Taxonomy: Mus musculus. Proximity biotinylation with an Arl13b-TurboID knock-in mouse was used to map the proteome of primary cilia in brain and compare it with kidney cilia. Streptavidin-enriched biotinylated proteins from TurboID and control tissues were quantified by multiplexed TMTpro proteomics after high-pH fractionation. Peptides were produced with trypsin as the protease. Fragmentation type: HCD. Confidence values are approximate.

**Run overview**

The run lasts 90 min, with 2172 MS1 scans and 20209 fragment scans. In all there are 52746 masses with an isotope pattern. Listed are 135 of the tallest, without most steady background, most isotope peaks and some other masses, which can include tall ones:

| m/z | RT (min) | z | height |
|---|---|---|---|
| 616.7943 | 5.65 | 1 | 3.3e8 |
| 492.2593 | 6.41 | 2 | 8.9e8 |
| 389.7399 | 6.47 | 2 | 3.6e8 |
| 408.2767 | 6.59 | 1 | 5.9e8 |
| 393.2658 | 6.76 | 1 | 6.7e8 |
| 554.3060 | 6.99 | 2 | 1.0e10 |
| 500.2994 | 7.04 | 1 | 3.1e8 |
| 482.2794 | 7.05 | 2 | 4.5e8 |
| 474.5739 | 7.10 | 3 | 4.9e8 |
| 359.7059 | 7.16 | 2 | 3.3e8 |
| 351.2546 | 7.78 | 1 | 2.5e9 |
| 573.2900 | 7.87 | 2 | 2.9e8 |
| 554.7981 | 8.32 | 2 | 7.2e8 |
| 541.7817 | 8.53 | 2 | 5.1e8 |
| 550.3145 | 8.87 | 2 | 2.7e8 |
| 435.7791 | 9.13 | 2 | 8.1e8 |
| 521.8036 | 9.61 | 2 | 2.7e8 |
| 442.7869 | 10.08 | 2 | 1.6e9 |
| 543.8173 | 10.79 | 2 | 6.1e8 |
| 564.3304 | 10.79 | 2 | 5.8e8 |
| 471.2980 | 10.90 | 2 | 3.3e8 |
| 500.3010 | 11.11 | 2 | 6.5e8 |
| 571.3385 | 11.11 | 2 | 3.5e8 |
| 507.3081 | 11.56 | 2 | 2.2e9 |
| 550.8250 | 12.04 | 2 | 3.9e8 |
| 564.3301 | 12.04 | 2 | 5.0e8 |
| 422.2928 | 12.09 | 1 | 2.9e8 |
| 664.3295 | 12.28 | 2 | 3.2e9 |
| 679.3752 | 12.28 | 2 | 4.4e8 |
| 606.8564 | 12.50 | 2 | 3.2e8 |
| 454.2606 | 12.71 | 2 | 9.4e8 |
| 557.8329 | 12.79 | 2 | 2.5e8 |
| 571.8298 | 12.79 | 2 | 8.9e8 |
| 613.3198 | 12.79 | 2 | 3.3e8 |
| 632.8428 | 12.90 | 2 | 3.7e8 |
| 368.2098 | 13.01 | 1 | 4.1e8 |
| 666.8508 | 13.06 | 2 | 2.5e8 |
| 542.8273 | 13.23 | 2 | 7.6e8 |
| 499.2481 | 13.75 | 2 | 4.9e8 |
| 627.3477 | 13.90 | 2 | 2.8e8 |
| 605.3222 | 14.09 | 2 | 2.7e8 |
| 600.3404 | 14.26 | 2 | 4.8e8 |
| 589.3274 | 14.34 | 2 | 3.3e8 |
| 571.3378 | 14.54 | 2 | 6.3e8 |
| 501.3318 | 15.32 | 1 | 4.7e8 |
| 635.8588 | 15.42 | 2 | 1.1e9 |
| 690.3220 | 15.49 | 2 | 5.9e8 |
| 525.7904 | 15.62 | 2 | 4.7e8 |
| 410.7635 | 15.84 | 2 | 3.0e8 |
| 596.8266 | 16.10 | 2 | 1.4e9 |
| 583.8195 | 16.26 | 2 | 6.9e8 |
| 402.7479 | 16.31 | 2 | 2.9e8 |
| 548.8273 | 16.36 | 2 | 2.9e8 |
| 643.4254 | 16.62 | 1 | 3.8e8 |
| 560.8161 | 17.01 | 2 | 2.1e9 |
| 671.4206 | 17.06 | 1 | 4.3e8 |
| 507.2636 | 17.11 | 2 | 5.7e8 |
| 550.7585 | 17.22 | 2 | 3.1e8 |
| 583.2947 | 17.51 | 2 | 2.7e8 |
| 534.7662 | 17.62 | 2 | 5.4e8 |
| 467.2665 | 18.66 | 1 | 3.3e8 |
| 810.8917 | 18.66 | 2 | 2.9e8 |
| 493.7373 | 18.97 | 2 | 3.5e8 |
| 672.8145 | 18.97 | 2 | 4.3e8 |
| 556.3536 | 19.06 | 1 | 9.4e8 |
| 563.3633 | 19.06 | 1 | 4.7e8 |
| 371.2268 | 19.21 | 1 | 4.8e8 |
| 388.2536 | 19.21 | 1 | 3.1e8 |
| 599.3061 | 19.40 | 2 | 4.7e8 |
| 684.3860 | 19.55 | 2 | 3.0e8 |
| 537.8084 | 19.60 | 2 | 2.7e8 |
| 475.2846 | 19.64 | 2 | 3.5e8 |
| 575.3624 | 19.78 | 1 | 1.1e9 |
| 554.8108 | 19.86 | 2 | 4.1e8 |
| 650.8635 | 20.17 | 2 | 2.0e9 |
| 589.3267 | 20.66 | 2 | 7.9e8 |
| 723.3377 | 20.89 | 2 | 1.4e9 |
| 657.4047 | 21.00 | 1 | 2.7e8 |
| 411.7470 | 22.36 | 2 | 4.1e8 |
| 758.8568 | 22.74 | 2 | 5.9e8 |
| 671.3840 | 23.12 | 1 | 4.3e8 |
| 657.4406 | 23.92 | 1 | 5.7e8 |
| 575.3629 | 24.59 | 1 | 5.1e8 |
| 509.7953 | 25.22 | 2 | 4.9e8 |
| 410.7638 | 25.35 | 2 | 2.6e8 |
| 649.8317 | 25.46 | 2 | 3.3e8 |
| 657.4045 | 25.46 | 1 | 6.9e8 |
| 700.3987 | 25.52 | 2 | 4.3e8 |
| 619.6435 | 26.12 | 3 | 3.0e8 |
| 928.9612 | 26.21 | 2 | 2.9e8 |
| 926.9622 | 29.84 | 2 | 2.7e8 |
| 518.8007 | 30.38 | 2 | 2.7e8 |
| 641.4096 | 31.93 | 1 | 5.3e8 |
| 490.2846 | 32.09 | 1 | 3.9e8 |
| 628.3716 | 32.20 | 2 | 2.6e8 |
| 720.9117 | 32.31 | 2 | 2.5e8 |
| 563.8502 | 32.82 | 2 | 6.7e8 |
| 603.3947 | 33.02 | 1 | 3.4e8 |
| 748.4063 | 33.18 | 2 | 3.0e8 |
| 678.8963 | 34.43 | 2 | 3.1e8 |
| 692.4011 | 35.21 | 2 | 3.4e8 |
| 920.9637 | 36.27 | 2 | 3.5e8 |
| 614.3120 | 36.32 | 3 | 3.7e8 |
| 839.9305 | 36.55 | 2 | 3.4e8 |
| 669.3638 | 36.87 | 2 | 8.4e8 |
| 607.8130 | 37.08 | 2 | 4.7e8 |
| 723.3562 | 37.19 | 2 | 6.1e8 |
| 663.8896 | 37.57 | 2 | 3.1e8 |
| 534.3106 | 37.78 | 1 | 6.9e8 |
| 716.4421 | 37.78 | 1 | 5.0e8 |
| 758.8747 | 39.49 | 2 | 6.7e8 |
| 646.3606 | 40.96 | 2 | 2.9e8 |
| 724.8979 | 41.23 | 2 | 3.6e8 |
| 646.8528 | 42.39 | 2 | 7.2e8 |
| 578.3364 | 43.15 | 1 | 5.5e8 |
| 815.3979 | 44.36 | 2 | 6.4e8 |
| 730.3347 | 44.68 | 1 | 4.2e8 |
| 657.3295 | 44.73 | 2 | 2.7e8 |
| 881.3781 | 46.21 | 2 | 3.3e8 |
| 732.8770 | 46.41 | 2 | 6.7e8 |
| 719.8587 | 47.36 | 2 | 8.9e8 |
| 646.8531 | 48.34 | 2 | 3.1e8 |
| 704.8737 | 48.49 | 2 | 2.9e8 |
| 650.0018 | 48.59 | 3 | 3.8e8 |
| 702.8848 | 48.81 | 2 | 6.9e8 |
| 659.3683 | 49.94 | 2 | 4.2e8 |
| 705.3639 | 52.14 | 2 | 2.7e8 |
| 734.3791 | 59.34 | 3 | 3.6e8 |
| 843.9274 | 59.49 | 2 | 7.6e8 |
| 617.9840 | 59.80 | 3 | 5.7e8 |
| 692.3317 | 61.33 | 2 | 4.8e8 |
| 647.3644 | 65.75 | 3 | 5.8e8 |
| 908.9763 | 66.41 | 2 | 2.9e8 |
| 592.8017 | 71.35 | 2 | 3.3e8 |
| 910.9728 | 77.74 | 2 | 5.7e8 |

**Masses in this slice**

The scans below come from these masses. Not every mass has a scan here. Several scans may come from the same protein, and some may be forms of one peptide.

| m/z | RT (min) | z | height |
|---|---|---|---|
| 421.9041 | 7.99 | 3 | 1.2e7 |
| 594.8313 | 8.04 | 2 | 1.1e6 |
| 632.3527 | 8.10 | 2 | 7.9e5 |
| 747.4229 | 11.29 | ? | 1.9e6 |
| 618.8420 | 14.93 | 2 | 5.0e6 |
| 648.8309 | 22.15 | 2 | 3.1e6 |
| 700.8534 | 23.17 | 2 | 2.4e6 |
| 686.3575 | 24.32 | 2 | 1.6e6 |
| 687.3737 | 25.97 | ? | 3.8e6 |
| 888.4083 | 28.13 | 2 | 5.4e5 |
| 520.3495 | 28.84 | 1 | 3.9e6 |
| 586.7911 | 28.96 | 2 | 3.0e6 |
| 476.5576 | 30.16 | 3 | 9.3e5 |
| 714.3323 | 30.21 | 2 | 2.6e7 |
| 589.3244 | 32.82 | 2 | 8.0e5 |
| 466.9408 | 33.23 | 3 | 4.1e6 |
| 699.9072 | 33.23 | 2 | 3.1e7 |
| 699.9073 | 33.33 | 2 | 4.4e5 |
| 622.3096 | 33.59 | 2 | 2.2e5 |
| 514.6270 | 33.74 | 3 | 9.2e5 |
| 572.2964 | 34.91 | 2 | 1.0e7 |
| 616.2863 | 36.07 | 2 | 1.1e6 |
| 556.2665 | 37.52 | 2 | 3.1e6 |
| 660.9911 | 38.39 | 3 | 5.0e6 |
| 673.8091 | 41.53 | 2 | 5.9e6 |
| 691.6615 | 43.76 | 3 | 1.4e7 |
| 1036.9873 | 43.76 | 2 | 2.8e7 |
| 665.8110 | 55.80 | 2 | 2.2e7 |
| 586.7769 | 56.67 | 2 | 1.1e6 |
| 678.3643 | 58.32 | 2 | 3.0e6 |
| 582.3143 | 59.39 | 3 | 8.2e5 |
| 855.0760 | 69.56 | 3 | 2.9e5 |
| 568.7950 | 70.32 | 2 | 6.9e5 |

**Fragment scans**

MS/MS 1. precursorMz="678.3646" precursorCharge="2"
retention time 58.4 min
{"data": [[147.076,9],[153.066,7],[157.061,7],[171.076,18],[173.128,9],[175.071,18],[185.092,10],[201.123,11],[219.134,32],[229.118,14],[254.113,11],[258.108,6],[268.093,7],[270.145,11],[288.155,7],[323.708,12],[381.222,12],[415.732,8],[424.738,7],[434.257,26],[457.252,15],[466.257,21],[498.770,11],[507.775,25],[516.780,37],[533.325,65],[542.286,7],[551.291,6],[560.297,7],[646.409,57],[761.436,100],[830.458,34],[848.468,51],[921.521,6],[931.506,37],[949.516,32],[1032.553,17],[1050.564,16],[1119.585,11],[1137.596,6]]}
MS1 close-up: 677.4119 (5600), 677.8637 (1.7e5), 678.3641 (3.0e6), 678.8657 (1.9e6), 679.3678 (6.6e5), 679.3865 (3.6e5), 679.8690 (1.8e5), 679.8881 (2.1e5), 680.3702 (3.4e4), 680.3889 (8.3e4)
Fragment assignments: 147.076 internal-SS-CO, 157.061 internal-SS-H2O, 175.071 internal-SS, 201.123 y2-H2O, 219.134 y2, 229.118 internal-LD, 288.155 y3-H2O, 434.257 b1, 533.325 b2, 646.409 b3, 761.436 b4, 830.458 b5-H2O, 848.468 b5, 921.521 a6, 931.506 b6-H2O, 949.516 b6, 1032.553 b7-H2O, 1050.564 b7, 1119.585 b8-H2O, 1137.596 b8
Plausible peptides: {"(tmtpro)-EVLDSTTSSL": 0.99}

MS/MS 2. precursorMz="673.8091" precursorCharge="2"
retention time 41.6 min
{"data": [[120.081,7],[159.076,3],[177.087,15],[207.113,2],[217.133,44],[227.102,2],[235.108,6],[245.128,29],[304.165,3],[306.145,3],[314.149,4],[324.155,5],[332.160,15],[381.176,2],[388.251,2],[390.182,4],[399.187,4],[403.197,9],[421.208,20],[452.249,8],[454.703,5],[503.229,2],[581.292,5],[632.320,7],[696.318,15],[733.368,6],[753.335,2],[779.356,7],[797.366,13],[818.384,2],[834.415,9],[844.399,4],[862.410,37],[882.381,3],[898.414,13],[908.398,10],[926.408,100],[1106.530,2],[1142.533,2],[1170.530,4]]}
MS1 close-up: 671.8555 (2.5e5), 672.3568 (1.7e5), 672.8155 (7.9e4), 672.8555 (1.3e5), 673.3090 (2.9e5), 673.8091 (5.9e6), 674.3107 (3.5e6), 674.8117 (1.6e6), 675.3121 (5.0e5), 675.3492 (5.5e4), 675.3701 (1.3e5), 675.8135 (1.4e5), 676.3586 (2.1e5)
Fragment assignments: 120.081 imm. F, 159.076 y2-H2O, 177.087 y2, 207.113 internal-FS-CO, 217.133 internal-PF-CO, 227.102 internal-EP, 235.108 internal-FS, 245.128 internal-PF, 306.145 y3-H2O, 314.149 internal-PFS-H2O, 324.155 y3, 332.160 internal-PFS, 403.197 y4-H2O, 421.208 y4, 452.249 b1, 581.292 b2, 632.320 b3-CH4SO, 696.318 b3, 733.368 b4-CH4SO, 779.356 b4-H2O, 797.366 b4, 862.410 b5-CH4SO, 898.414 a5, 908.398 b5-H2O, 926.408 b5, 1106.530 b7-CH4SO, 1142.533 a7, 1170.530 b7
Plausible peptides: {"(tmtpro)-M(ox)EDTEPFSA": 0.99}

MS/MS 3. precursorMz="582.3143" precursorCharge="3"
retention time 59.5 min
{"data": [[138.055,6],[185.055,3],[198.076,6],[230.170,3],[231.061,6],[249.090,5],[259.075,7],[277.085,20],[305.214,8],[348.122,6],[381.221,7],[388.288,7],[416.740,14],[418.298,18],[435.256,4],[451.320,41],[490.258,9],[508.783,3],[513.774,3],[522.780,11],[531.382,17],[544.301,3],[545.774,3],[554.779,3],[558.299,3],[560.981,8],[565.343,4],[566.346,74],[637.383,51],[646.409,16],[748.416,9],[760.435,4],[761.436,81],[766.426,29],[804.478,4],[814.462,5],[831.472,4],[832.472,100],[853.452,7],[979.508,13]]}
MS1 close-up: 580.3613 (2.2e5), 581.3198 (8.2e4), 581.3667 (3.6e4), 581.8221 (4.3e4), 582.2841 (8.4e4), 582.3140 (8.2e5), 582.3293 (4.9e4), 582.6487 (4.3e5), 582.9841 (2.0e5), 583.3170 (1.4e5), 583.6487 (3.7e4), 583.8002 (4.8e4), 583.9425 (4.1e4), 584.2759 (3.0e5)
Fragment assignments: 231.061 internal-DD, 249.090 internal-M(ox)E-CO, 259.075 internal-M(ox)E-H2O, 277.085 internal-M(ox)E, 305.214 intact tag, 348.122 internal-AM(ox)E, 418.298 b1, 451.320 y1, 531.382 b2, 560.981 precursor-CH4SO+++, 566.346 y2, 637.383 y3, 646.409 b3, 748.416 y4-H2O, 761.436 b4, 766.426 y4, 804.478 a5, 814.462 b5-H2O, 832.472 b5, 979.508 b6
Plausible peptides: {"(tmtpro)-LLDDAM(ox)EADK(tmtpro)": 0.99}

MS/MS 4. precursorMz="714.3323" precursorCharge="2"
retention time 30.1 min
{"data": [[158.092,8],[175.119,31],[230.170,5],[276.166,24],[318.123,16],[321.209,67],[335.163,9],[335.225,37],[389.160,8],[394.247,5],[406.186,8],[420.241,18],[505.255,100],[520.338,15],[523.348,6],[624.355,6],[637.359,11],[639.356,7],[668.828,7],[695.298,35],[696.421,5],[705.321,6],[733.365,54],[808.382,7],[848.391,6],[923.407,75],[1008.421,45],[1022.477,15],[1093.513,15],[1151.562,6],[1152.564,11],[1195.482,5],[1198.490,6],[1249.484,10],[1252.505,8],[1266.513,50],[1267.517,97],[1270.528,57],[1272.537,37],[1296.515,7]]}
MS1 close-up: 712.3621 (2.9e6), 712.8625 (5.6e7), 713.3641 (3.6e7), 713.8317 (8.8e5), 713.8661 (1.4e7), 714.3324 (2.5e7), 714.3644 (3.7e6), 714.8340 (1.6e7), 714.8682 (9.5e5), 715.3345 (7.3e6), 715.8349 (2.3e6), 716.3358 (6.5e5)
Fragment assignments: 158.092 y1-NH3, 175.119 y1, 318.123 y2-NH3, 389.160 y3-NH3, 406.186 y3, 420.241 b1, 505.255 y4, 695.298 b3, 705.321 precursor-H2O++, 733.365 y6, 808.382 b4, 848.391 y7, 923.407 b5, 1008.421 y8, 1022.477 b6, 1093.513 b7
Plausible peptides: {"(tmtpro)-DC(cam)DLDVAC(cam)R": 0.99}

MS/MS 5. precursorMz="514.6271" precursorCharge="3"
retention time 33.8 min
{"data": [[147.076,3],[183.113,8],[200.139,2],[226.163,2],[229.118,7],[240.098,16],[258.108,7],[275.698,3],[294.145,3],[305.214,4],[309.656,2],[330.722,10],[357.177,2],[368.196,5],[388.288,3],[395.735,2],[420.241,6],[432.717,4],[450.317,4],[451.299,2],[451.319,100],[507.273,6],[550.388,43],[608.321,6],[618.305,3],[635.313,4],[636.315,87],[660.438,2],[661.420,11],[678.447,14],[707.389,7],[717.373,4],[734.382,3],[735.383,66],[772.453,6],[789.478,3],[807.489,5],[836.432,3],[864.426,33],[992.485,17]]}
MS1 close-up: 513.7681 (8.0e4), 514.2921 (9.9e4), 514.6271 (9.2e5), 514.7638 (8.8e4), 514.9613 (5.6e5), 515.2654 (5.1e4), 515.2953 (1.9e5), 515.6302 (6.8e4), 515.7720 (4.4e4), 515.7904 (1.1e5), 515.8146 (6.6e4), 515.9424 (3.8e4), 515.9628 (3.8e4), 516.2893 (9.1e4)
Fragment assignments: 226.163 y1++, 229.118 internal-EV, 240.098 internal-EQ-H2O, 258.108 internal-EQ, 275.698 y2++, 305.214 intact tag, 357.177 internal-VEQ, 395.735 y4-NH3++, 420.241 b1, 451.319 y1, 507.273 b2, 550.388 y2, 608.321 a3, 618.305 b3-H2O, 636.315 b3, 660.438 y3-H2O, 661.420 y3-NH3, 678.447 y3, 707.389 a4, 717.373 b4-H2O, 735.383 b4, 789.478 y4-H2O, 807.489 y4, 836.432 a5, 864.426 b5, 992.485 b6
Plausible peptides: {"(tmtpro)-N(deam)SEVEQVK(tmtpro)": 0.99}

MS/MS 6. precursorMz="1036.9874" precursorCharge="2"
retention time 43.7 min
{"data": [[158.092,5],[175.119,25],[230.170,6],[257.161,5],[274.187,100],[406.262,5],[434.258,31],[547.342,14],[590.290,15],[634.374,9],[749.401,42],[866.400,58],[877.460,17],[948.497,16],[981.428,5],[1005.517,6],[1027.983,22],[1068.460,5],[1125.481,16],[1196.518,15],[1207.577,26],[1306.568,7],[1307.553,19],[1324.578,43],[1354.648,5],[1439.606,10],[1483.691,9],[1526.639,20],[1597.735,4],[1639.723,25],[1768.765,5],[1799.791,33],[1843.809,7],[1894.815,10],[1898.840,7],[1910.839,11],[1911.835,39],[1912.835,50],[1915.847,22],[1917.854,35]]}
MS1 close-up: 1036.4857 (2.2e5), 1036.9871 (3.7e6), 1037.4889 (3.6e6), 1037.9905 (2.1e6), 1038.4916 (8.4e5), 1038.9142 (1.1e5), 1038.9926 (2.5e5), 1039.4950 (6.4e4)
Fragment assignments: 158.092 y1-NH3, 175.119 y1, 257.161 y2-NH3, 274.187 y2, 406.262 a1, 434.258 b1, 547.342 b2, 590.290 y5, 634.374 b3, 749.401 b4, 866.400 y7, 877.460 b5, 948.497 b6, 981.428 y8, 1005.517 b7, 1027.983 precursor-H2O++, 1068.460 y9, 1125.481 y10, 1196.518 y11, 1207.577 b9, 1306.568 y12-H2O, 1307.553 y12-NH3, 1324.578 y12, 1354.648 b10, 1439.606 y13, 1483.691 b11, 1526.639 y14, 1597.735 b12, 1639.723 y15, 1799.791 b14
Plausible peptides: {"(tmtpro)-ELSDQAGSDFENSDVR": 0.99}

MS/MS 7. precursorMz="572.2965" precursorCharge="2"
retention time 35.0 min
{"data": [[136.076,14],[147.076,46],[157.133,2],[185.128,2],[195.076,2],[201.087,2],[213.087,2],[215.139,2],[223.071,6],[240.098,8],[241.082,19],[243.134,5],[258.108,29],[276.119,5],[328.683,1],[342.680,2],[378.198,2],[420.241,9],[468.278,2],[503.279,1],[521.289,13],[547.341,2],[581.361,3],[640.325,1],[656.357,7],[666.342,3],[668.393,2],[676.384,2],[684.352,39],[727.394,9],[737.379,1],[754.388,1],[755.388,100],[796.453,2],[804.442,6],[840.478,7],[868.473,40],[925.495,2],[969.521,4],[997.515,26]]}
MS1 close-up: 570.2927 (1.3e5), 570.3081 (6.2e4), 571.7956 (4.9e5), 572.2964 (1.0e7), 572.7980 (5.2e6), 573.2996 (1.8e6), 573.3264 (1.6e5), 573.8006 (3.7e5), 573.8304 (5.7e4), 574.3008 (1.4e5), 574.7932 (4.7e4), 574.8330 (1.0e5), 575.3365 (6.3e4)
Fragment assignments: 136.076 imm. Y, 147.076 y1, 157.133 internal-AL-CO, 185.128 internal-AL, 215.139 internal-LE-CO, 243.134 internal-LE, 258.108 y2-H2O, 276.119 y2, 420.241 b1, 503.279 b2-H2O, 521.289 b2, 656.357 a3, 666.342 b3-H2O, 684.352 b3, 727.394 a4, 737.379 b4-H2O, 755.388 b4, 840.478 a5, 868.473 b5, 969.521 a6, 997.515 b6
Plausible peptides: {"(tmtpro)-DTYALEQ": 0.99}

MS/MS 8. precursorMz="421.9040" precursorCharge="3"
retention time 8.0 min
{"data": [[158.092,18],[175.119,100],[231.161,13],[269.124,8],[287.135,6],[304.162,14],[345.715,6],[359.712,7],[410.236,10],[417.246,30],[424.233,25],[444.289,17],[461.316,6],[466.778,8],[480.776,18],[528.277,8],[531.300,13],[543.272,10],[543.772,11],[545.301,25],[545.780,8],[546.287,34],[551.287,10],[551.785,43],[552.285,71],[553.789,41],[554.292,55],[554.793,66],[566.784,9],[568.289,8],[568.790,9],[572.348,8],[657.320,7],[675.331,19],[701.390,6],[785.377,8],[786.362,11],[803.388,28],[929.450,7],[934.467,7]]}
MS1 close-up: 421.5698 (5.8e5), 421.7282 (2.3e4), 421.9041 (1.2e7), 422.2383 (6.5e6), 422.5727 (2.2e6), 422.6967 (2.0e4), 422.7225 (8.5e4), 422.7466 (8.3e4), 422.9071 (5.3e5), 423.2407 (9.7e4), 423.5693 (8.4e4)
Fragment assignments: 158.092 y1-NH3, 175.119 y1, 231.161 b1++, 287.135 y2-NH3, 304.162 y2, 359.712 b3++, 417.246 y3, 424.233 b4++, 461.316 b1, 480.776 b5++, 528.277 y4-H2O, 545.301 b6++, 546.287 y4, 572.348 b2-NH3, 657.320 y5-H2O, 675.331 y5, 701.390 b3-NH3, 785.377 y6-H2O, 786.362 y6-NH3, 803.388 y6
Plausible peptides: {"(tmtpro)-RQEELER": 0.99}

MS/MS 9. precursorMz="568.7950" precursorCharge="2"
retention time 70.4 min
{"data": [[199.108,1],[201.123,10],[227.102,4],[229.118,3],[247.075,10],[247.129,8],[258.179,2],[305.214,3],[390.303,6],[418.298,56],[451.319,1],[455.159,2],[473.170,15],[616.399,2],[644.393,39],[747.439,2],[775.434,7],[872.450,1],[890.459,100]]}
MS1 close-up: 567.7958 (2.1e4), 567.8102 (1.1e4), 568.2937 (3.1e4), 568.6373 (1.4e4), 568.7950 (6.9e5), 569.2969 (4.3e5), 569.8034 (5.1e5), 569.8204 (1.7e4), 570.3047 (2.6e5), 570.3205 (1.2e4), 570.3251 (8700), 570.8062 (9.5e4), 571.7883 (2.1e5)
Fragment assignments: 199.108 internal-PE-CO, 227.102 internal-PE, 229.118 y2-H2O, 247.075 internal-MD, 247.129 y2, 305.214 intact tag, 390.303 a1, 418.298 b1, 473.170 internal-PEMD, 616.399 a3, 644.393 b3, 747.439 a4, 775.434 b4, 872.450 b5-H2O, 890.459 b5
Plausible peptides: {"(tmtpro)-LPEMDID": 0.95}

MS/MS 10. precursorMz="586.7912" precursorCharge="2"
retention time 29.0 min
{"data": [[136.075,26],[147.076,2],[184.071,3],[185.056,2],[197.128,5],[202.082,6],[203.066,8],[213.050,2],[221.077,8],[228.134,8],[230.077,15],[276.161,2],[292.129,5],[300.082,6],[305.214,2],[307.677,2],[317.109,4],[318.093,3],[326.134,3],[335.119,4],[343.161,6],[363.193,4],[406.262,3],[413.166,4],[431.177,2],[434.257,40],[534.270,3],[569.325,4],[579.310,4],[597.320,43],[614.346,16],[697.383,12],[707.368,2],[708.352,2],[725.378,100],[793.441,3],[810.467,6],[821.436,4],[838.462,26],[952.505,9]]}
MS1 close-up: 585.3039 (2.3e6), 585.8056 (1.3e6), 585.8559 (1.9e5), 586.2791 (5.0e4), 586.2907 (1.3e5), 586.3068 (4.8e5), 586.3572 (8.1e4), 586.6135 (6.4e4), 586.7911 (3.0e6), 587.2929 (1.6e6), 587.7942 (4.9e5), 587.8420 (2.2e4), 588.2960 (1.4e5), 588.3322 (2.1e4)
Fragment assignments: 136.075 imm. Y, 202.082 internal-ND-CO, 203.066 y2-H2O, 221.077 y2, 228.134 internal-LN, 230.077 internal-ND, 292.129 internal-YQ, 305.214 intact tag, 317.109 y3-H2O, 318.093 y3-NH3, 335.119 y3, 343.161 internal-LND, 406.262 a1, 431.177 y4-NH3, 434.257 b1, 569.325 a2, 579.310 b2-H2O, 597.320 b2, 697.383 a3, 707.368 b3-H2O, 708.352 b3-NH3, 725.378 b3, 810.467 a4, 821.436 b4-NH3, 838.462 b4, 952.505 b5
Plausible peptides: {"(tmtpro)-EYQLNDS": 0.98}

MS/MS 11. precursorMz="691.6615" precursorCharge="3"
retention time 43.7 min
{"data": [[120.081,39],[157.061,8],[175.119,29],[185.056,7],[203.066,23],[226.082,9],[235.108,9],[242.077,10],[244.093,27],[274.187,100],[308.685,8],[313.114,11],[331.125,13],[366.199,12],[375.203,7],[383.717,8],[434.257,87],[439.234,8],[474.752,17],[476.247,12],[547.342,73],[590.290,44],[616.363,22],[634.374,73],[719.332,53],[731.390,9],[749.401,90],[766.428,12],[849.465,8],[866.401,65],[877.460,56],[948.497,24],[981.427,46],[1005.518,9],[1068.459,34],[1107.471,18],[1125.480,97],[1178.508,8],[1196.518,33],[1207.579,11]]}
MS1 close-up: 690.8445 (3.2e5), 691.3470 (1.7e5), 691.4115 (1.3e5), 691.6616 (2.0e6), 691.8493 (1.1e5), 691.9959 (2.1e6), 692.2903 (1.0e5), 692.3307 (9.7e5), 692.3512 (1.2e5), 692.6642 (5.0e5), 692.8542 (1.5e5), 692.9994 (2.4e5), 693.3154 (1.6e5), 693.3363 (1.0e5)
The same neutral mass as scan 6, in a different charge state and at about the same time. The peaks in common include scan 6's y1, y2, y5, y7, y8, y9, y10 and y11.
Fragment assignments: 120.081 imm. F, 175.119 y1, 185.056 internal-SD-H2O, 203.066 internal-SD, 244.093 internal-DQ, 274.187 y2, 313.114 internal-SDQ-H2O, 331.125 internal-SDQ, 434.257 b1, 476.247 y4, 547.342 b2, 590.290 y5, 616.363 b3-H2O, 634.374 b3, 719.332 y6, 731.390 b4-H2O, 749.401 b4, 849.465 a5, 866.401 y7, 877.460 b5, 948.497 b6, 981.427 y8, 1005.518 b7, 1068.459 y9, 1107.471 y10-H2O, 1125.480 y10, 1178.508 y11-H2O, 1196.518 y11, 1207.579 b9
Plausible peptides: {"(tmtpro)-ELSDQAGSDFENSDVR": 0.99}

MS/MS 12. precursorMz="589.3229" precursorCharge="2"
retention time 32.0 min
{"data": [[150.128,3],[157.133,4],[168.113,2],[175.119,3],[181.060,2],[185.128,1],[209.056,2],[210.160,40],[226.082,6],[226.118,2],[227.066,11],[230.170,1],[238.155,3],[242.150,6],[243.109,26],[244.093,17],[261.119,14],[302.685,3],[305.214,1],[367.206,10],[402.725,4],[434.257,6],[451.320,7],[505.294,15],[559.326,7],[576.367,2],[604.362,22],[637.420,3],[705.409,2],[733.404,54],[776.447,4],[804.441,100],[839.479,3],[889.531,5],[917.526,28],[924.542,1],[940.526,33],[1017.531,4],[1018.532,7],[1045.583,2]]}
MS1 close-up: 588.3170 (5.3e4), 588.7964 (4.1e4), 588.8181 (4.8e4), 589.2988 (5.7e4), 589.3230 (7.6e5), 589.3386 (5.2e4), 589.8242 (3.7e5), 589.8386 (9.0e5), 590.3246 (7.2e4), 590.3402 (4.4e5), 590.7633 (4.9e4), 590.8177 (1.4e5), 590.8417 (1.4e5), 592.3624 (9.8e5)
Fragment assignments: 157.133 internal-AI-CO, 185.128 internal-AI, 242.150 internal-IQ, 243.109 y2-H2O, 244.093 y2-NH3, 261.119 y2, 305.214 intact tag, 434.257 b1, 505.294 b2, 576.367 a3, 604.362 b3, 705.409 a4, 733.404 b4, 776.447 a5, 804.441 b5, 889.531 a6, 917.526 b6, 1045.583 b7
Plausible peptides: {"(tmtpro)-EAVEAIQN": 0.99}

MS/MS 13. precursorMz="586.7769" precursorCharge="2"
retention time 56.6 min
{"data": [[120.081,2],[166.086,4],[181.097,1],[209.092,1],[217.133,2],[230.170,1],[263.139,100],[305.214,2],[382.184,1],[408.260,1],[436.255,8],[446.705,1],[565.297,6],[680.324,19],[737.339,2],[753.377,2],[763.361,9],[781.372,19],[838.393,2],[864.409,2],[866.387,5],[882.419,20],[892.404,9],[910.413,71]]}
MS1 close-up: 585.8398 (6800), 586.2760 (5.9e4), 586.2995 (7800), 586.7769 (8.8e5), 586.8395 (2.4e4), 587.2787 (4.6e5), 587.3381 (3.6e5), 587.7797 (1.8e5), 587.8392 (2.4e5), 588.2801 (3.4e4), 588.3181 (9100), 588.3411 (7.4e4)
Fragment assignments: 120.081 imm. F, 166.086 y1, 263.139 y2, 305.214 intact tag, 408.260 a1, 436.255 b1, 565.297 b2, 680.324 b3, 753.377 a4, 763.361 b4-H2O, 781.372 b4, 882.419 a5, 892.404 b5-H2O, 910.413 b5
Plausible peptides: {"(tmtpro)-MEDTEPF": 0.99}

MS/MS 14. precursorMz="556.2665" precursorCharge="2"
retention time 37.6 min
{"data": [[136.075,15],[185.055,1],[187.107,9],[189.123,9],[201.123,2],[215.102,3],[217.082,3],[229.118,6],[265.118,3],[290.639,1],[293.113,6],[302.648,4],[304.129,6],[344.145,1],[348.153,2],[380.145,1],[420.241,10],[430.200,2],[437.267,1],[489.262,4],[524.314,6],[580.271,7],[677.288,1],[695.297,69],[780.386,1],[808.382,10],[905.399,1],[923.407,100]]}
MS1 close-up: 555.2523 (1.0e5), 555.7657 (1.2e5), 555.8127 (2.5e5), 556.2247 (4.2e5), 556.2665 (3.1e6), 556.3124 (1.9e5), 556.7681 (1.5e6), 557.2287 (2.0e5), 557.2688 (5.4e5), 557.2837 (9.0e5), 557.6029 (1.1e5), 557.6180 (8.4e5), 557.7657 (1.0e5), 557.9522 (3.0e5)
Compared with scan 4, the neutral mass is about 316.13 Da lighter. Recurring here: scan 4's b1, b3, b4 and b5. Moved by the same mass: that scan's y4 to 189.123 (y2 here).
Fragment assignments: 187.107 internal-DV-CO, 189.123 y2, 201.123 internal-DL-CO, 215.102 internal-DV, 229.118 internal-DL, 344.145 internal-DLD, 420.241 b1, 580.271 b2, 677.288 b3-H2O, 695.297 b3, 780.386 a4, 808.382 b4, 905.399 b5-H2O, 923.407 b5
Plausible peptides: {"(tmtpro)-DC(cam)DLDVA": 0.98}

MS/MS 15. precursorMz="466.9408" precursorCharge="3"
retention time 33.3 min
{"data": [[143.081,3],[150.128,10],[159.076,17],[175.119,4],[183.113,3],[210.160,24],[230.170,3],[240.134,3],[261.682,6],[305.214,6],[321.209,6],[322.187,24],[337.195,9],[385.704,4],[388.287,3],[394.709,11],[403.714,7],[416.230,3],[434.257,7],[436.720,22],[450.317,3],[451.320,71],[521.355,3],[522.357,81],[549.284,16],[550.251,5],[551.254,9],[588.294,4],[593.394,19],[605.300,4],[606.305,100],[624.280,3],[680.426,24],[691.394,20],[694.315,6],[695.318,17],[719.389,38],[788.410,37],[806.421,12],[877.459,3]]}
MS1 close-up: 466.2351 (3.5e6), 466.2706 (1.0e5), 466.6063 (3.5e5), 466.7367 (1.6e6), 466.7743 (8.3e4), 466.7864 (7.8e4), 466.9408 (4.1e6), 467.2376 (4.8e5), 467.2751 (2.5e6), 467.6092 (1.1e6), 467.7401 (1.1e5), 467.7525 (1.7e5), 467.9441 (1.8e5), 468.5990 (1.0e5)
Fragment assignments: 143.081 internal-AA, 159.076 internal-SA, 261.682 y2++, 305.214 intact tag, 434.257 b1, 451.320 y1, 522.357 y2, 549.284 b2, 588.294 b3-H2O, 593.394 y3, 606.305 b3, 680.426 y4, 691.394 a4, 719.389 b4, 788.410 b5-H2O, 806.421 b5, 877.459 b6
Plausible peptides: {"(tmtpro)-EDGISAAK(tmtpro)": 0.99}

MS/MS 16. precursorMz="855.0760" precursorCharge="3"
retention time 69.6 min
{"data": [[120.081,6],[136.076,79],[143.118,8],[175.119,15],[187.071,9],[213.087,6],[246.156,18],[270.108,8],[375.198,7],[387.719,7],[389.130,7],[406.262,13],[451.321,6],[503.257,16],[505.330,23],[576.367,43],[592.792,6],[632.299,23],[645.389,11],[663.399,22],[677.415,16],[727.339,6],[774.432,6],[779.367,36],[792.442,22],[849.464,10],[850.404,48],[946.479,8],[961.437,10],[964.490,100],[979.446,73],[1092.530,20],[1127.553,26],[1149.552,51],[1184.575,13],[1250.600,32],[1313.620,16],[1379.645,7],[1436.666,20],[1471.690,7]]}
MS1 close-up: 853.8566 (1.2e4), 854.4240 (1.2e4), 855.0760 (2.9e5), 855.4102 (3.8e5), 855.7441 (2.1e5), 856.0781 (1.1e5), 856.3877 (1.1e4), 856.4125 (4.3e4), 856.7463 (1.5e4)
Fragment assignments: 120.081 imm. F, 136.076 imm. Y, 175.119 y1, 187.071 internal-EG, 246.156 y2, 375.198 y3, 389.130 internal-SEGD, 406.262 b1, 503.257 y4, 505.330 b2, 576.367 b3, 632.299 y5, 645.389 b4-H2O, 663.399 b4, 774.432 b5-H2O, 779.367 y6, 792.442 b5, 849.464 b6, 850.404 y7, 946.479 b7-H2O, 961.437 y8-H2O, 964.490 b7, 979.446 y8, 1092.530 y9, 1127.553 b8, 1149.552 y10, 1184.575 b9, 1250.600 y11, 1313.620 b10, 1379.645 y12, 1436.666 y13, 1471.690 b12
Plausible peptides: {"(tmtpro)-TVASEGDYGETGIEAFEQEAR": 0.99}

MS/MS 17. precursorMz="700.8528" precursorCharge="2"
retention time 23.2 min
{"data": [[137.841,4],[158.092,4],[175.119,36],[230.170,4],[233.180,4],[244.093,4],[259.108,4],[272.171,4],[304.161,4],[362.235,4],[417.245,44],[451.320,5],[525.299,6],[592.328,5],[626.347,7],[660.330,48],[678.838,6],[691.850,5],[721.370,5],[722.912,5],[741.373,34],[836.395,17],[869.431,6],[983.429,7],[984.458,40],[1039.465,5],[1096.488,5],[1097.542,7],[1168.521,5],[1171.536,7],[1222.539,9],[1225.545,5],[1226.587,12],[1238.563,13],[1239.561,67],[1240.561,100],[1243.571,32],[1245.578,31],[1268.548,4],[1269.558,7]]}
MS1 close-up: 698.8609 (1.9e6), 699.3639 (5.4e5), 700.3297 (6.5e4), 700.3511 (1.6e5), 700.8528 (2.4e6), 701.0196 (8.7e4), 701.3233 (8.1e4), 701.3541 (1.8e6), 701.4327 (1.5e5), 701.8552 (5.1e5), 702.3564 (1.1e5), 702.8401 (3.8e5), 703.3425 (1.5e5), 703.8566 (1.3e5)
Fragment assignments: 158.092 y1-NH3, 175.119 y1, 244.093 internal-DQ, 304.161 y2, 362.235 b1, 417.245 y3, 525.299 b2, 626.347 b3, 660.330 y5, 691.850 precursor-H2O++, 741.373 b4, 869.431 b5, 984.458 b6, 1039.465 y8, 1097.542 b7, 1226.587 b8
Plausible peptides: {"(tmtpro)-GYTDQDLER": 0.99}

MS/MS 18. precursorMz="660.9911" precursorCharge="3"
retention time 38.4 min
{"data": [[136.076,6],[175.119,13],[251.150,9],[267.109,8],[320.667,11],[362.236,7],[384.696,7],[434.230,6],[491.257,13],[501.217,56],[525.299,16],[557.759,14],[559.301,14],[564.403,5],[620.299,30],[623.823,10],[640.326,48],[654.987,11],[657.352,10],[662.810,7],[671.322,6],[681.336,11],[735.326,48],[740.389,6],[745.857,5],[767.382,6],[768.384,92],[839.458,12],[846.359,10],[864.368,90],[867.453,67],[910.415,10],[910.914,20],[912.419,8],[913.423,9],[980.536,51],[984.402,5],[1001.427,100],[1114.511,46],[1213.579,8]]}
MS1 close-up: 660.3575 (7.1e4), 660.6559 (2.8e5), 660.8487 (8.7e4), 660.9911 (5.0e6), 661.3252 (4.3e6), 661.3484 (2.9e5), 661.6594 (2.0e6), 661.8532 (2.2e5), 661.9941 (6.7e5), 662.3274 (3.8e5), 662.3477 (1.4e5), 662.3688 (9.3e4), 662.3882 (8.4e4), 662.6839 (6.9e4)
Fragment assignments: 136.076 imm. Y, 175.119 y1, 251.150 internal-LH, 267.109 internal-HE, 362.236 b1, 491.257 y4, 501.217 y8++, 525.299 b2, 557.759 y9++, 559.301 b7++, 620.299 y5, 623.823 b8++, 640.326 b3, 654.987 precursor-H2O+++, 662.810 y11-NH3++, 671.322 y11++, 681.336 b9++, 735.326 y6, 740.389 a4, 745.857 b10++, 768.384 b4, 839.458 a5, 846.359 y7-H2O, 864.368 y7, 867.453 b5, 980.536 b6, 984.402 y8-NH3, 1001.427 y8, 1114.511 y9, 1213.579 y10
Plausible peptides: {"(tmtpro)-GYDQVLHEDETTNR": 0.99}

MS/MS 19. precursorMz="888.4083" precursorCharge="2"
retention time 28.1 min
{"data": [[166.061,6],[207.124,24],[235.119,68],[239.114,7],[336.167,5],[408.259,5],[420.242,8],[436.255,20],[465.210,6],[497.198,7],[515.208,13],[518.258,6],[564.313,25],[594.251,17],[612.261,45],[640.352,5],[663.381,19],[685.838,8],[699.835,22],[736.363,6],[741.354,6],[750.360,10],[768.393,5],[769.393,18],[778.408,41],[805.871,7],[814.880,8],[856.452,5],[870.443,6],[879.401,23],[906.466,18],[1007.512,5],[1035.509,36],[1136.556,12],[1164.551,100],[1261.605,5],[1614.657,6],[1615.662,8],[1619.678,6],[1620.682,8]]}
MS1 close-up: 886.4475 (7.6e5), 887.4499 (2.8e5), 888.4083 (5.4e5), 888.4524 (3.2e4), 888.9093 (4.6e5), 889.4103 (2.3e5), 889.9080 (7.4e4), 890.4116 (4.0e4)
Fragment assignments: 207.124 internal-PH-CO, 235.119 internal-PH, 239.114 internal-HT, 336.167 internal-PHT, 408.259 a1, 436.255 b1, 465.210 internal-EPHT, 497.198 y4-H2O, 515.208 y4, 564.313 b2, 594.251 y5-H2O, 612.261 y5, 663.381 b3, 699.835 b9++, 741.354 b10-H2O++, 750.360 b10++, 778.408 b4, 805.871 b11-H2O++, 814.880 b11++, 879.401 precursor-H2O++, 906.466 b5, 1007.512 a6, 1035.509 b6, 1136.556 a7, 1164.551 b7, 1261.605 b8
Plausible peptides: {"(tmtpro)-MQVDQEEPHTEE": 0.99}

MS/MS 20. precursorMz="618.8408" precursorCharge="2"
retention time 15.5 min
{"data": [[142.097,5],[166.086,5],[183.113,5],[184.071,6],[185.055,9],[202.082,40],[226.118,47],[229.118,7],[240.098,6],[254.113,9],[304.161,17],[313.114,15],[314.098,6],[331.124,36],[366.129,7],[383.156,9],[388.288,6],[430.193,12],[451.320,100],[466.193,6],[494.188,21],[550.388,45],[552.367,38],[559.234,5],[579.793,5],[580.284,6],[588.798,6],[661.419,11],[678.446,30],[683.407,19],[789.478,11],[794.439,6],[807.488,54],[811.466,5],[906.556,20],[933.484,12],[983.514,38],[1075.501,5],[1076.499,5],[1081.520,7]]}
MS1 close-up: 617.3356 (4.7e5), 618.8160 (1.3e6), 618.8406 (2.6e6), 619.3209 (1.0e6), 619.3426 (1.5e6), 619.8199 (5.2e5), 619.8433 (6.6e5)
Relative to scan 5, this peptide measures about 305.19 Da lighter. The peaks in common include that scan's y1, y2, y3 and y4. Shifted by that mass: scan 5's b2 to 202.082, b3 to 331.124, b4 to 430.193, b5 to 559.234.
Fragment assignments: 184.071 b2-H2O, 185.055 b2-NH3, 202.082 b2, 229.118 internal-EV, 313.114 b3-H2O, 314.098 b3-NH3, 331.124 b3, 430.193 b4, 451.320 y1, 550.388 y2, 559.234 b5, 661.419 y3-NH3, 678.446 y3, 789.478 y4-H2O, 807.488 y4, 906.556 y5
Plausible peptides: {"NSEVEQVK(tmtpro)": 0.99}

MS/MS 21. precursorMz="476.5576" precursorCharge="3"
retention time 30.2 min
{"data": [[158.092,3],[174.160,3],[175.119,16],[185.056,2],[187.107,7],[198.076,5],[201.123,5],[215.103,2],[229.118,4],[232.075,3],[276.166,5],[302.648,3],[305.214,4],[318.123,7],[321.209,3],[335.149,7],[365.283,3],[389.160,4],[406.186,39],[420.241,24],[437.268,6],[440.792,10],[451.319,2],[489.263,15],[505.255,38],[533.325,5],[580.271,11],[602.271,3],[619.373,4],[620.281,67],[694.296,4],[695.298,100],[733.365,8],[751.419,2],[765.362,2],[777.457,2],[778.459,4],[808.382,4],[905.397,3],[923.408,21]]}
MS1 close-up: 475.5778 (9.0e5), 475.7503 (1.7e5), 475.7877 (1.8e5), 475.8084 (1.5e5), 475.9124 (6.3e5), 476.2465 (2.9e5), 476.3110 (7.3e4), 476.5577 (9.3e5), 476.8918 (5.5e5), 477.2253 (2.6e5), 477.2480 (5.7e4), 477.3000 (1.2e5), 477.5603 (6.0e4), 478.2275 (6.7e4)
The same neutral mass as scan 4, at another charge and at about the same time. Recurring here: scan 4's b1, b3, b4, b5, y1, y3, y4 and y6.
Fragment assignments: 158.092 y1-NH3, 175.119 y1, 187.107 internal-DV-CO, 201.123 internal-DL-CO, 215.103 internal-DV, 229.118 internal-DL, 232.075 internal-AC(cam), 305.214 intact tag, 318.123 y2-NH3, 335.149 y2, 389.160 y3-NH3, 406.186 y3, 420.241 b1, 505.255 y4, 580.271 b2, 602.271 y5-H2O, 620.281 y5, 695.298 b3, 733.365 y6, 808.382 b4, 905.397 b5-H2O, 923.408 b5
Plausible peptides: {"(tmtpro)-DC(cam)DLDVAC(cam)R": 0.99}

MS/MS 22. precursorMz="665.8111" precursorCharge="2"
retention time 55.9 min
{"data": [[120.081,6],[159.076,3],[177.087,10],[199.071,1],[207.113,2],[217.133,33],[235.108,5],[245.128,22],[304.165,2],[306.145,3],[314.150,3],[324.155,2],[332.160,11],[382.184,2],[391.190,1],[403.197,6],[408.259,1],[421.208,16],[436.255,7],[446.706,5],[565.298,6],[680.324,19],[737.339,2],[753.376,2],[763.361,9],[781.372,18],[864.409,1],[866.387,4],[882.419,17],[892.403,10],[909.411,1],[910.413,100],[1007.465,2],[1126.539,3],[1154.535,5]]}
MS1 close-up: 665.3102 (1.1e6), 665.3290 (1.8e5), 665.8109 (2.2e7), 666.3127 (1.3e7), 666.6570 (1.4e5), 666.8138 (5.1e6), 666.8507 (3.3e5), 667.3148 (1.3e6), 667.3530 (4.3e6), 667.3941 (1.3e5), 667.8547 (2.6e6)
Compared with scan 2, this peptide measures about 16.00 Da lighter. Recurring here: scan 2's y2, y3 and y4. Moved by the same mass: scan 2's b1 to 436.255, b2 to 565.298, b3 to 680.324, b4 to 781.372, b5 to 910.413.
Fragment assignments: 120.081 imm. F, 159.076 y2-H2O, 177.087 y2, 207.113 internal-FS-CO, 217.133 internal-PF-CO, 235.108 internal-FS, 245.128 internal-PF, 306.145 y3-H2O, 314.150 internal-PFS-H2O, 324.155 y3, 332.160 internal-PFS, 403.197 y4-H2O, 408.259 a1, 421.208 y4, 436.255 b1, 565.298 b2, 680.324 b3, 753.376 a4, 763.361 b4-H2O, 781.372 b4, 882.419 a5, 892.403 b5-H2O, 910.413 b5, 1007.465 b6, 1126.539 a7, 1154.535 b7
Plausible peptides: {"(tmtpro)-MEDTEPFSA": 0.99}

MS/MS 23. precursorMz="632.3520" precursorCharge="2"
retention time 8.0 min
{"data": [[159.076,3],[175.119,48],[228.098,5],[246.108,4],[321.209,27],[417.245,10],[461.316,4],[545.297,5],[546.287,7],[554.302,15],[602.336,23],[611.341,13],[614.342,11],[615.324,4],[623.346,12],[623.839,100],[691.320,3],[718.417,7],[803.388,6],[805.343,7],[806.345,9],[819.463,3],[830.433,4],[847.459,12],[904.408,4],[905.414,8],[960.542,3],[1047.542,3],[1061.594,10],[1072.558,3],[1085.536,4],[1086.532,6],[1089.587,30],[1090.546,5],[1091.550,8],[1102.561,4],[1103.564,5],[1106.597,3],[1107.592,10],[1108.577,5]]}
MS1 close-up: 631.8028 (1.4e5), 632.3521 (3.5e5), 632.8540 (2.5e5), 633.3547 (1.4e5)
The same neutral mass as scan 8, in a different charge state and at about the same time. The peaks in common include scan 8's b1, b6++, y1, y3, y4 and y6.
Fragment assignments: 175.119 y1, 417.245 y3, 461.316 b1, 545.297 b6++, 546.287 y4, 623.346 precursor-H2O++, 623.839 precursor-NH3++, 718.417 b3, 803.388 y6, 819.463 a4, 830.433 b4-NH3, 847.459 b4, 960.542 b5, 1061.594 a6, 1072.558 b6-NH3, 1089.587 b6
Plausible peptides: {"(tmtpro)-RQEELER": 0.95}

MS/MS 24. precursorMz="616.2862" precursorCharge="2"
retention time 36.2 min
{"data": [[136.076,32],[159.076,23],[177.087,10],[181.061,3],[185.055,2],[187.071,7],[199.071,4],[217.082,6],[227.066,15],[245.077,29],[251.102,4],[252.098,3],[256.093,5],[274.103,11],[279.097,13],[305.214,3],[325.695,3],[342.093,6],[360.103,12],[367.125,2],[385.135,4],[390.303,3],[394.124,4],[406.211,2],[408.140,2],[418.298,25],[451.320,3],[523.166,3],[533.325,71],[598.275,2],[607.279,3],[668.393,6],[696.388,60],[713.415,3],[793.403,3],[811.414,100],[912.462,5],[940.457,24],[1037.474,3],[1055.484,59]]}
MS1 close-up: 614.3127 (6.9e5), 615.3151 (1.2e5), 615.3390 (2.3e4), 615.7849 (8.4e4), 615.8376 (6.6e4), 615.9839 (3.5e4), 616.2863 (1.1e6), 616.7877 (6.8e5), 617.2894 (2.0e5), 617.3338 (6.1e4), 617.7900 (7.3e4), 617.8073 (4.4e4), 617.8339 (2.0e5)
Fragment assignments: 136.076 imm. Y, 159.076 y2-H2O, 177.087 y2, 187.071 internal-DA, 217.082 internal-DE-CO, 227.066 internal-DE-H2O, 245.077 internal-DE, 251.102 internal-DY-CO, 274.103 y3-H2O, 279.097 internal-DY, 305.214 intact tag, 342.093 internal-DED-H2O, 360.103 internal-DED, 390.303 a1, 394.124 internal-DYD, 408.140 internal-YDE, 418.298 b1, 523.166 internal-DYDE, 533.325 b2, 607.279 precursor-H2O++, 668.393 a3, 696.388 b3, 793.403 b4-H2O, 811.414 b4, 912.462 a5, 940.457 b5, 1037.474 b6-H2O, 1055.484 b6
Plausible peptides: {"(tmtpro)-LDYDEDAS": 0.99}

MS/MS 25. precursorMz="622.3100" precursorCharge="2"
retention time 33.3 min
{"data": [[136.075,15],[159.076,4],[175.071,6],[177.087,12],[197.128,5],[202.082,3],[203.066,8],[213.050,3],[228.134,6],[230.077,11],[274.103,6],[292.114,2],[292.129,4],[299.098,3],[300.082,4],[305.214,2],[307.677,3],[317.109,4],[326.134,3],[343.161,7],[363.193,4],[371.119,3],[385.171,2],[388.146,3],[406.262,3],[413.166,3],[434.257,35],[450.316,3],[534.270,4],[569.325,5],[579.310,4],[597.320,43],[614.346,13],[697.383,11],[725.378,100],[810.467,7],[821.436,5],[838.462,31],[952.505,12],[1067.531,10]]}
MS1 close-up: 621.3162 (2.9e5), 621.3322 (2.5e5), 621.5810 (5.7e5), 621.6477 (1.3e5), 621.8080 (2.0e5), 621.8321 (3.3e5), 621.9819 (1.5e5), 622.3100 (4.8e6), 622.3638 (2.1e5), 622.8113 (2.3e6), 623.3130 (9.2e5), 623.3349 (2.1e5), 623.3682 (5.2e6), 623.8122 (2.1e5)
Against scan 10, the neutral mass is about 71.04 Da heavier. Recurring here: scan 10's b1, b2, b3, b4 and b5. Moved by the same mass: scan 10's y2 to 292.114 (y3 here).
Fragment assignments: 136.075 imm. Y, 159.076 y2-H2O, 175.071 internal-DS-CO, 177.087 y2, 202.082 internal-ND-CO, 203.066 internal-DS, 228.134 internal-LN, 230.077 internal-ND, 274.103 y3-H2O, 292.114 y3, 292.129 internal-YQ, 299.098 internal-NDS-H2O, 305.214 intact tag, 317.109 internal-NDS, 343.161 internal-LND, 388.146 y4-H2O, 406.262 a1, 434.257 b1, 569.325 a2, 579.310 b2-H2O, 597.320 b2, 697.383 a3, 725.378 b3, 810.467 a4, 821.436 b4-NH3, 838.462 b4, 952.505 b5, 1067.531 b6
Plausible peptides: {"(tmtpro)-EYQLNDSA": 0.99}

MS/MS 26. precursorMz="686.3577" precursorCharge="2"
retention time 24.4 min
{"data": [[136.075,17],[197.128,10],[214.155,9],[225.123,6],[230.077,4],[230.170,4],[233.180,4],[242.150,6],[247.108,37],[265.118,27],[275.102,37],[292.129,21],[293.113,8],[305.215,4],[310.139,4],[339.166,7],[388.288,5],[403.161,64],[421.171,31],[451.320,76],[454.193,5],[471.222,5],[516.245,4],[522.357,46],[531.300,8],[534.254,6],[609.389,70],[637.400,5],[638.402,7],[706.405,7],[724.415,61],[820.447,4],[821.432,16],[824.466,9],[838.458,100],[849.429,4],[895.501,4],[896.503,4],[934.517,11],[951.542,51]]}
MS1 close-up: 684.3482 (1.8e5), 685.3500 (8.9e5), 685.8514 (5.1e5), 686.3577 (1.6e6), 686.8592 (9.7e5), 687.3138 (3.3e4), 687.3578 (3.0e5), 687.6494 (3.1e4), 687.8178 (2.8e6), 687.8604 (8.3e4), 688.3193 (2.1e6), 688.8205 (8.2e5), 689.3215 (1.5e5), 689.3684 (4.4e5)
Fragment assignments: 136.075 imm. Y, 214.155 internal-QL-CO, 230.077 internal-ND, 242.150 internal-QL, 265.118 a2, 275.102 b2-H2O, 292.129 internal-YQ, 293.113 b2, 305.215 intact tag, 403.161 b3-H2O, 421.171 b3, 451.320 y1, 471.222 internal-QLND, 516.245 b4-H2O, 522.357 y2, 531.300 y7-H2O++, 534.254 b4, 609.389 y3, 706.405 y4-H2O, 724.415 y4, 820.447 y5-H2O, 821.432 y5-NH3, 838.458 y5, 934.517 y6-NH3, 951.542 y6
Plausible peptides: {"EYQLNDSAK(tmtpro)": 0.99}

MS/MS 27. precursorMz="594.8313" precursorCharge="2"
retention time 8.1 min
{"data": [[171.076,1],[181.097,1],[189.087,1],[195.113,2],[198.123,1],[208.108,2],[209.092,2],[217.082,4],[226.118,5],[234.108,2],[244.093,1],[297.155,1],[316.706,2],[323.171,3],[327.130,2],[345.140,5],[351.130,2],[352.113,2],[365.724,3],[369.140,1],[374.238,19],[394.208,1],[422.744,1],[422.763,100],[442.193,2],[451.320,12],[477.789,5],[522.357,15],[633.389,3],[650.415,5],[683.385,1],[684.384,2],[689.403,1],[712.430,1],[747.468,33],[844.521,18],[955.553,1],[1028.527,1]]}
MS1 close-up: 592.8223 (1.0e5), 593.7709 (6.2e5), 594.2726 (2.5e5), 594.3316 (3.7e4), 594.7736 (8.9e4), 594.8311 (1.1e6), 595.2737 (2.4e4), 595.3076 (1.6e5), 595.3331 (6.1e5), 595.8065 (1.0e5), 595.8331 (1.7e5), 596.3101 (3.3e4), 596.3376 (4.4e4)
Fragment assignments: 189.087 a2, 195.113 internal-PP, 198.123 internal-QP-CO, 217.082 b2, 226.118 internal-QP, 244.093 internal-DQ, 297.155 internal-PQA, 323.171 internal-QPP, 327.130 b3-H2O, 345.140 b3, 365.724 y4-NH3++, 374.238 y4++, 394.208 internal-PPQA, 422.763 y5++, 442.193 b4, 451.320 y1, 522.357 y2, 633.389 y3-NH3, 650.415 y3, 747.468 y4, 844.521 y5, 955.553 y6-NH3
Plausible peptides: {"TDQPPQAK(tmtpro)": 0.99}

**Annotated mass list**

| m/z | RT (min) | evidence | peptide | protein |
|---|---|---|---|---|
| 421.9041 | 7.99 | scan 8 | (tmtpro)-RQEELER | Scamp1 |
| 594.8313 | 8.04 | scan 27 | TDQPPQAK(tmtpro) | Hspa4 |
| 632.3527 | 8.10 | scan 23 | (tmtpro)-RQEELER | Scamp1 |
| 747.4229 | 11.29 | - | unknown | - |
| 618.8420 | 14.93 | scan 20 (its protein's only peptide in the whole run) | NSEVEQVK(tmtpro) | Pisd (rests on one peptide) |
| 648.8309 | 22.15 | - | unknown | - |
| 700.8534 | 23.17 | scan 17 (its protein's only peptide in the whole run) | (tmtpro)-GYTDQDLER | Abcd2 (rests on one peptide) |
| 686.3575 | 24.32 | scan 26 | EYQLNDSAK(tmtpro) | Gnao1 |
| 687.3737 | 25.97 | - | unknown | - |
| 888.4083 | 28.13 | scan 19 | (tmtpro)-MQVDQEEPHTEE | Hspa4 |
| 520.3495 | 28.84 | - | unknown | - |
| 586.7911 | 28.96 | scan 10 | (tmtpro)-EYQLNDS | Gnao1 (or a close relative) |
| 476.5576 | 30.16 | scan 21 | (tmtpro)-DC(cam)DLDVAC(cam)R | Aldh3a2 (or a close relative) |
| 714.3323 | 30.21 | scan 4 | (tmtpro)-DC(cam)DLDVAC(cam)R | Aldh3a2 (or a close relative) |
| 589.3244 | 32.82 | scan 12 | (tmtpro)-EAVEAIQN | Cul4b |
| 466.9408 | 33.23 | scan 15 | (tmtpro)-EDGISAAK(tmtpro) | Gnao1 |
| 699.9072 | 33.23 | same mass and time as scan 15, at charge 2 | (tmtpro)-EDGISAAK(tmtpro) | Gnao1 |
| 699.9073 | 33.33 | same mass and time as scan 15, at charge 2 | (tmtpro)-EDGISAAK(tmtpro) | Gnao1 |
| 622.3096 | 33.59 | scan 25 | (tmtpro)-EYQLNDSA | Gnao1 (or a close relative) |
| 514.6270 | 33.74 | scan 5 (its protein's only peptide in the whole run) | (tmtpro)-N(deam)SEVEQVK(tmtpro) | Pisd (rests on one peptide) |
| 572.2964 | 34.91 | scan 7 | (tmtpro)-DTYALEQ | Grm3 (or a close relative) |
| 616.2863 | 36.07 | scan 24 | (tmtpro)-LDYDEDAS | St13 |
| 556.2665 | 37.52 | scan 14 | (tmtpro)-DC(cam)DLDVA | Aldh3a2 (or a close relative) |
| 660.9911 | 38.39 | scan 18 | (tmtpro)-GYDQVLHEDETTNR | Gnao1 |
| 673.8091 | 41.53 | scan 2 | (tmtpro)-M(ox)EDTEPFSA | Gnao1 |
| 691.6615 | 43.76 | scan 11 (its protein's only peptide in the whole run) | (tmtpro)-ELSDQAGSDFENSDVR | Hspa12a (rests on one peptide) |
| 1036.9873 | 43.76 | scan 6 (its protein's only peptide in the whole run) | (tmtpro)-ELSDQAGSDFENSDVR | Hspa12a (rests on one peptide) |
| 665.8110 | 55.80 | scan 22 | (tmtpro)-MEDTEPFSA | Gnao1 |
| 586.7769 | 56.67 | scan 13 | (tmtpro)-MEDTEPF | Gnao1 |
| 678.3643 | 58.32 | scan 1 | (tmtpro)-EVLDSTTSSL | Grm3 |
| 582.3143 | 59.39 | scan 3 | (tmtpro)-LLDDAM(ox)EADK(tmtpro) | Glod4 |
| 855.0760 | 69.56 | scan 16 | (tmtpro)-TVASEGDYGETGIEAFEQEAR | Grm3 |
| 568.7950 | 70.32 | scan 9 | (tmtpro)-LPEMDID | Hspa4 |

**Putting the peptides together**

- Scans 1, 7 and 16: 3 peptides of Metabotropic glutamate receptor 3 (Grm3, Q9QYS2). These scans cover residues 102-108, 215-235 and 870-879 of its 879 residues. 1 of the peptides could also come from a close relative.
- Scans 2, 10, 13, 15, 18, 22, 25 and 26: 7 peptides of Guanine nucleotide-binding protein G(o) subunit alpha (Gnao1, P18872). These scans cover residues 25-32, 114-122, 146-154 and 230-243 of its 354 residues. 2 of the peptides could also come from a close relative.
- Scans 4, 14 and 21: 2 peptides of Aldehyde dehydrogenase family 3 member A2 (Aldh3a2, P47740). These scans cover residues 219-227 of its 484 residues. Each could also come from a close relative.
- Scans 9, 19 and 27: 3 peptides of Heat shock 70 kDa protein 4 (Hspa4, Q61316). These scans cover residues 522-533, 563-570 and 835-841 of its 841 residues.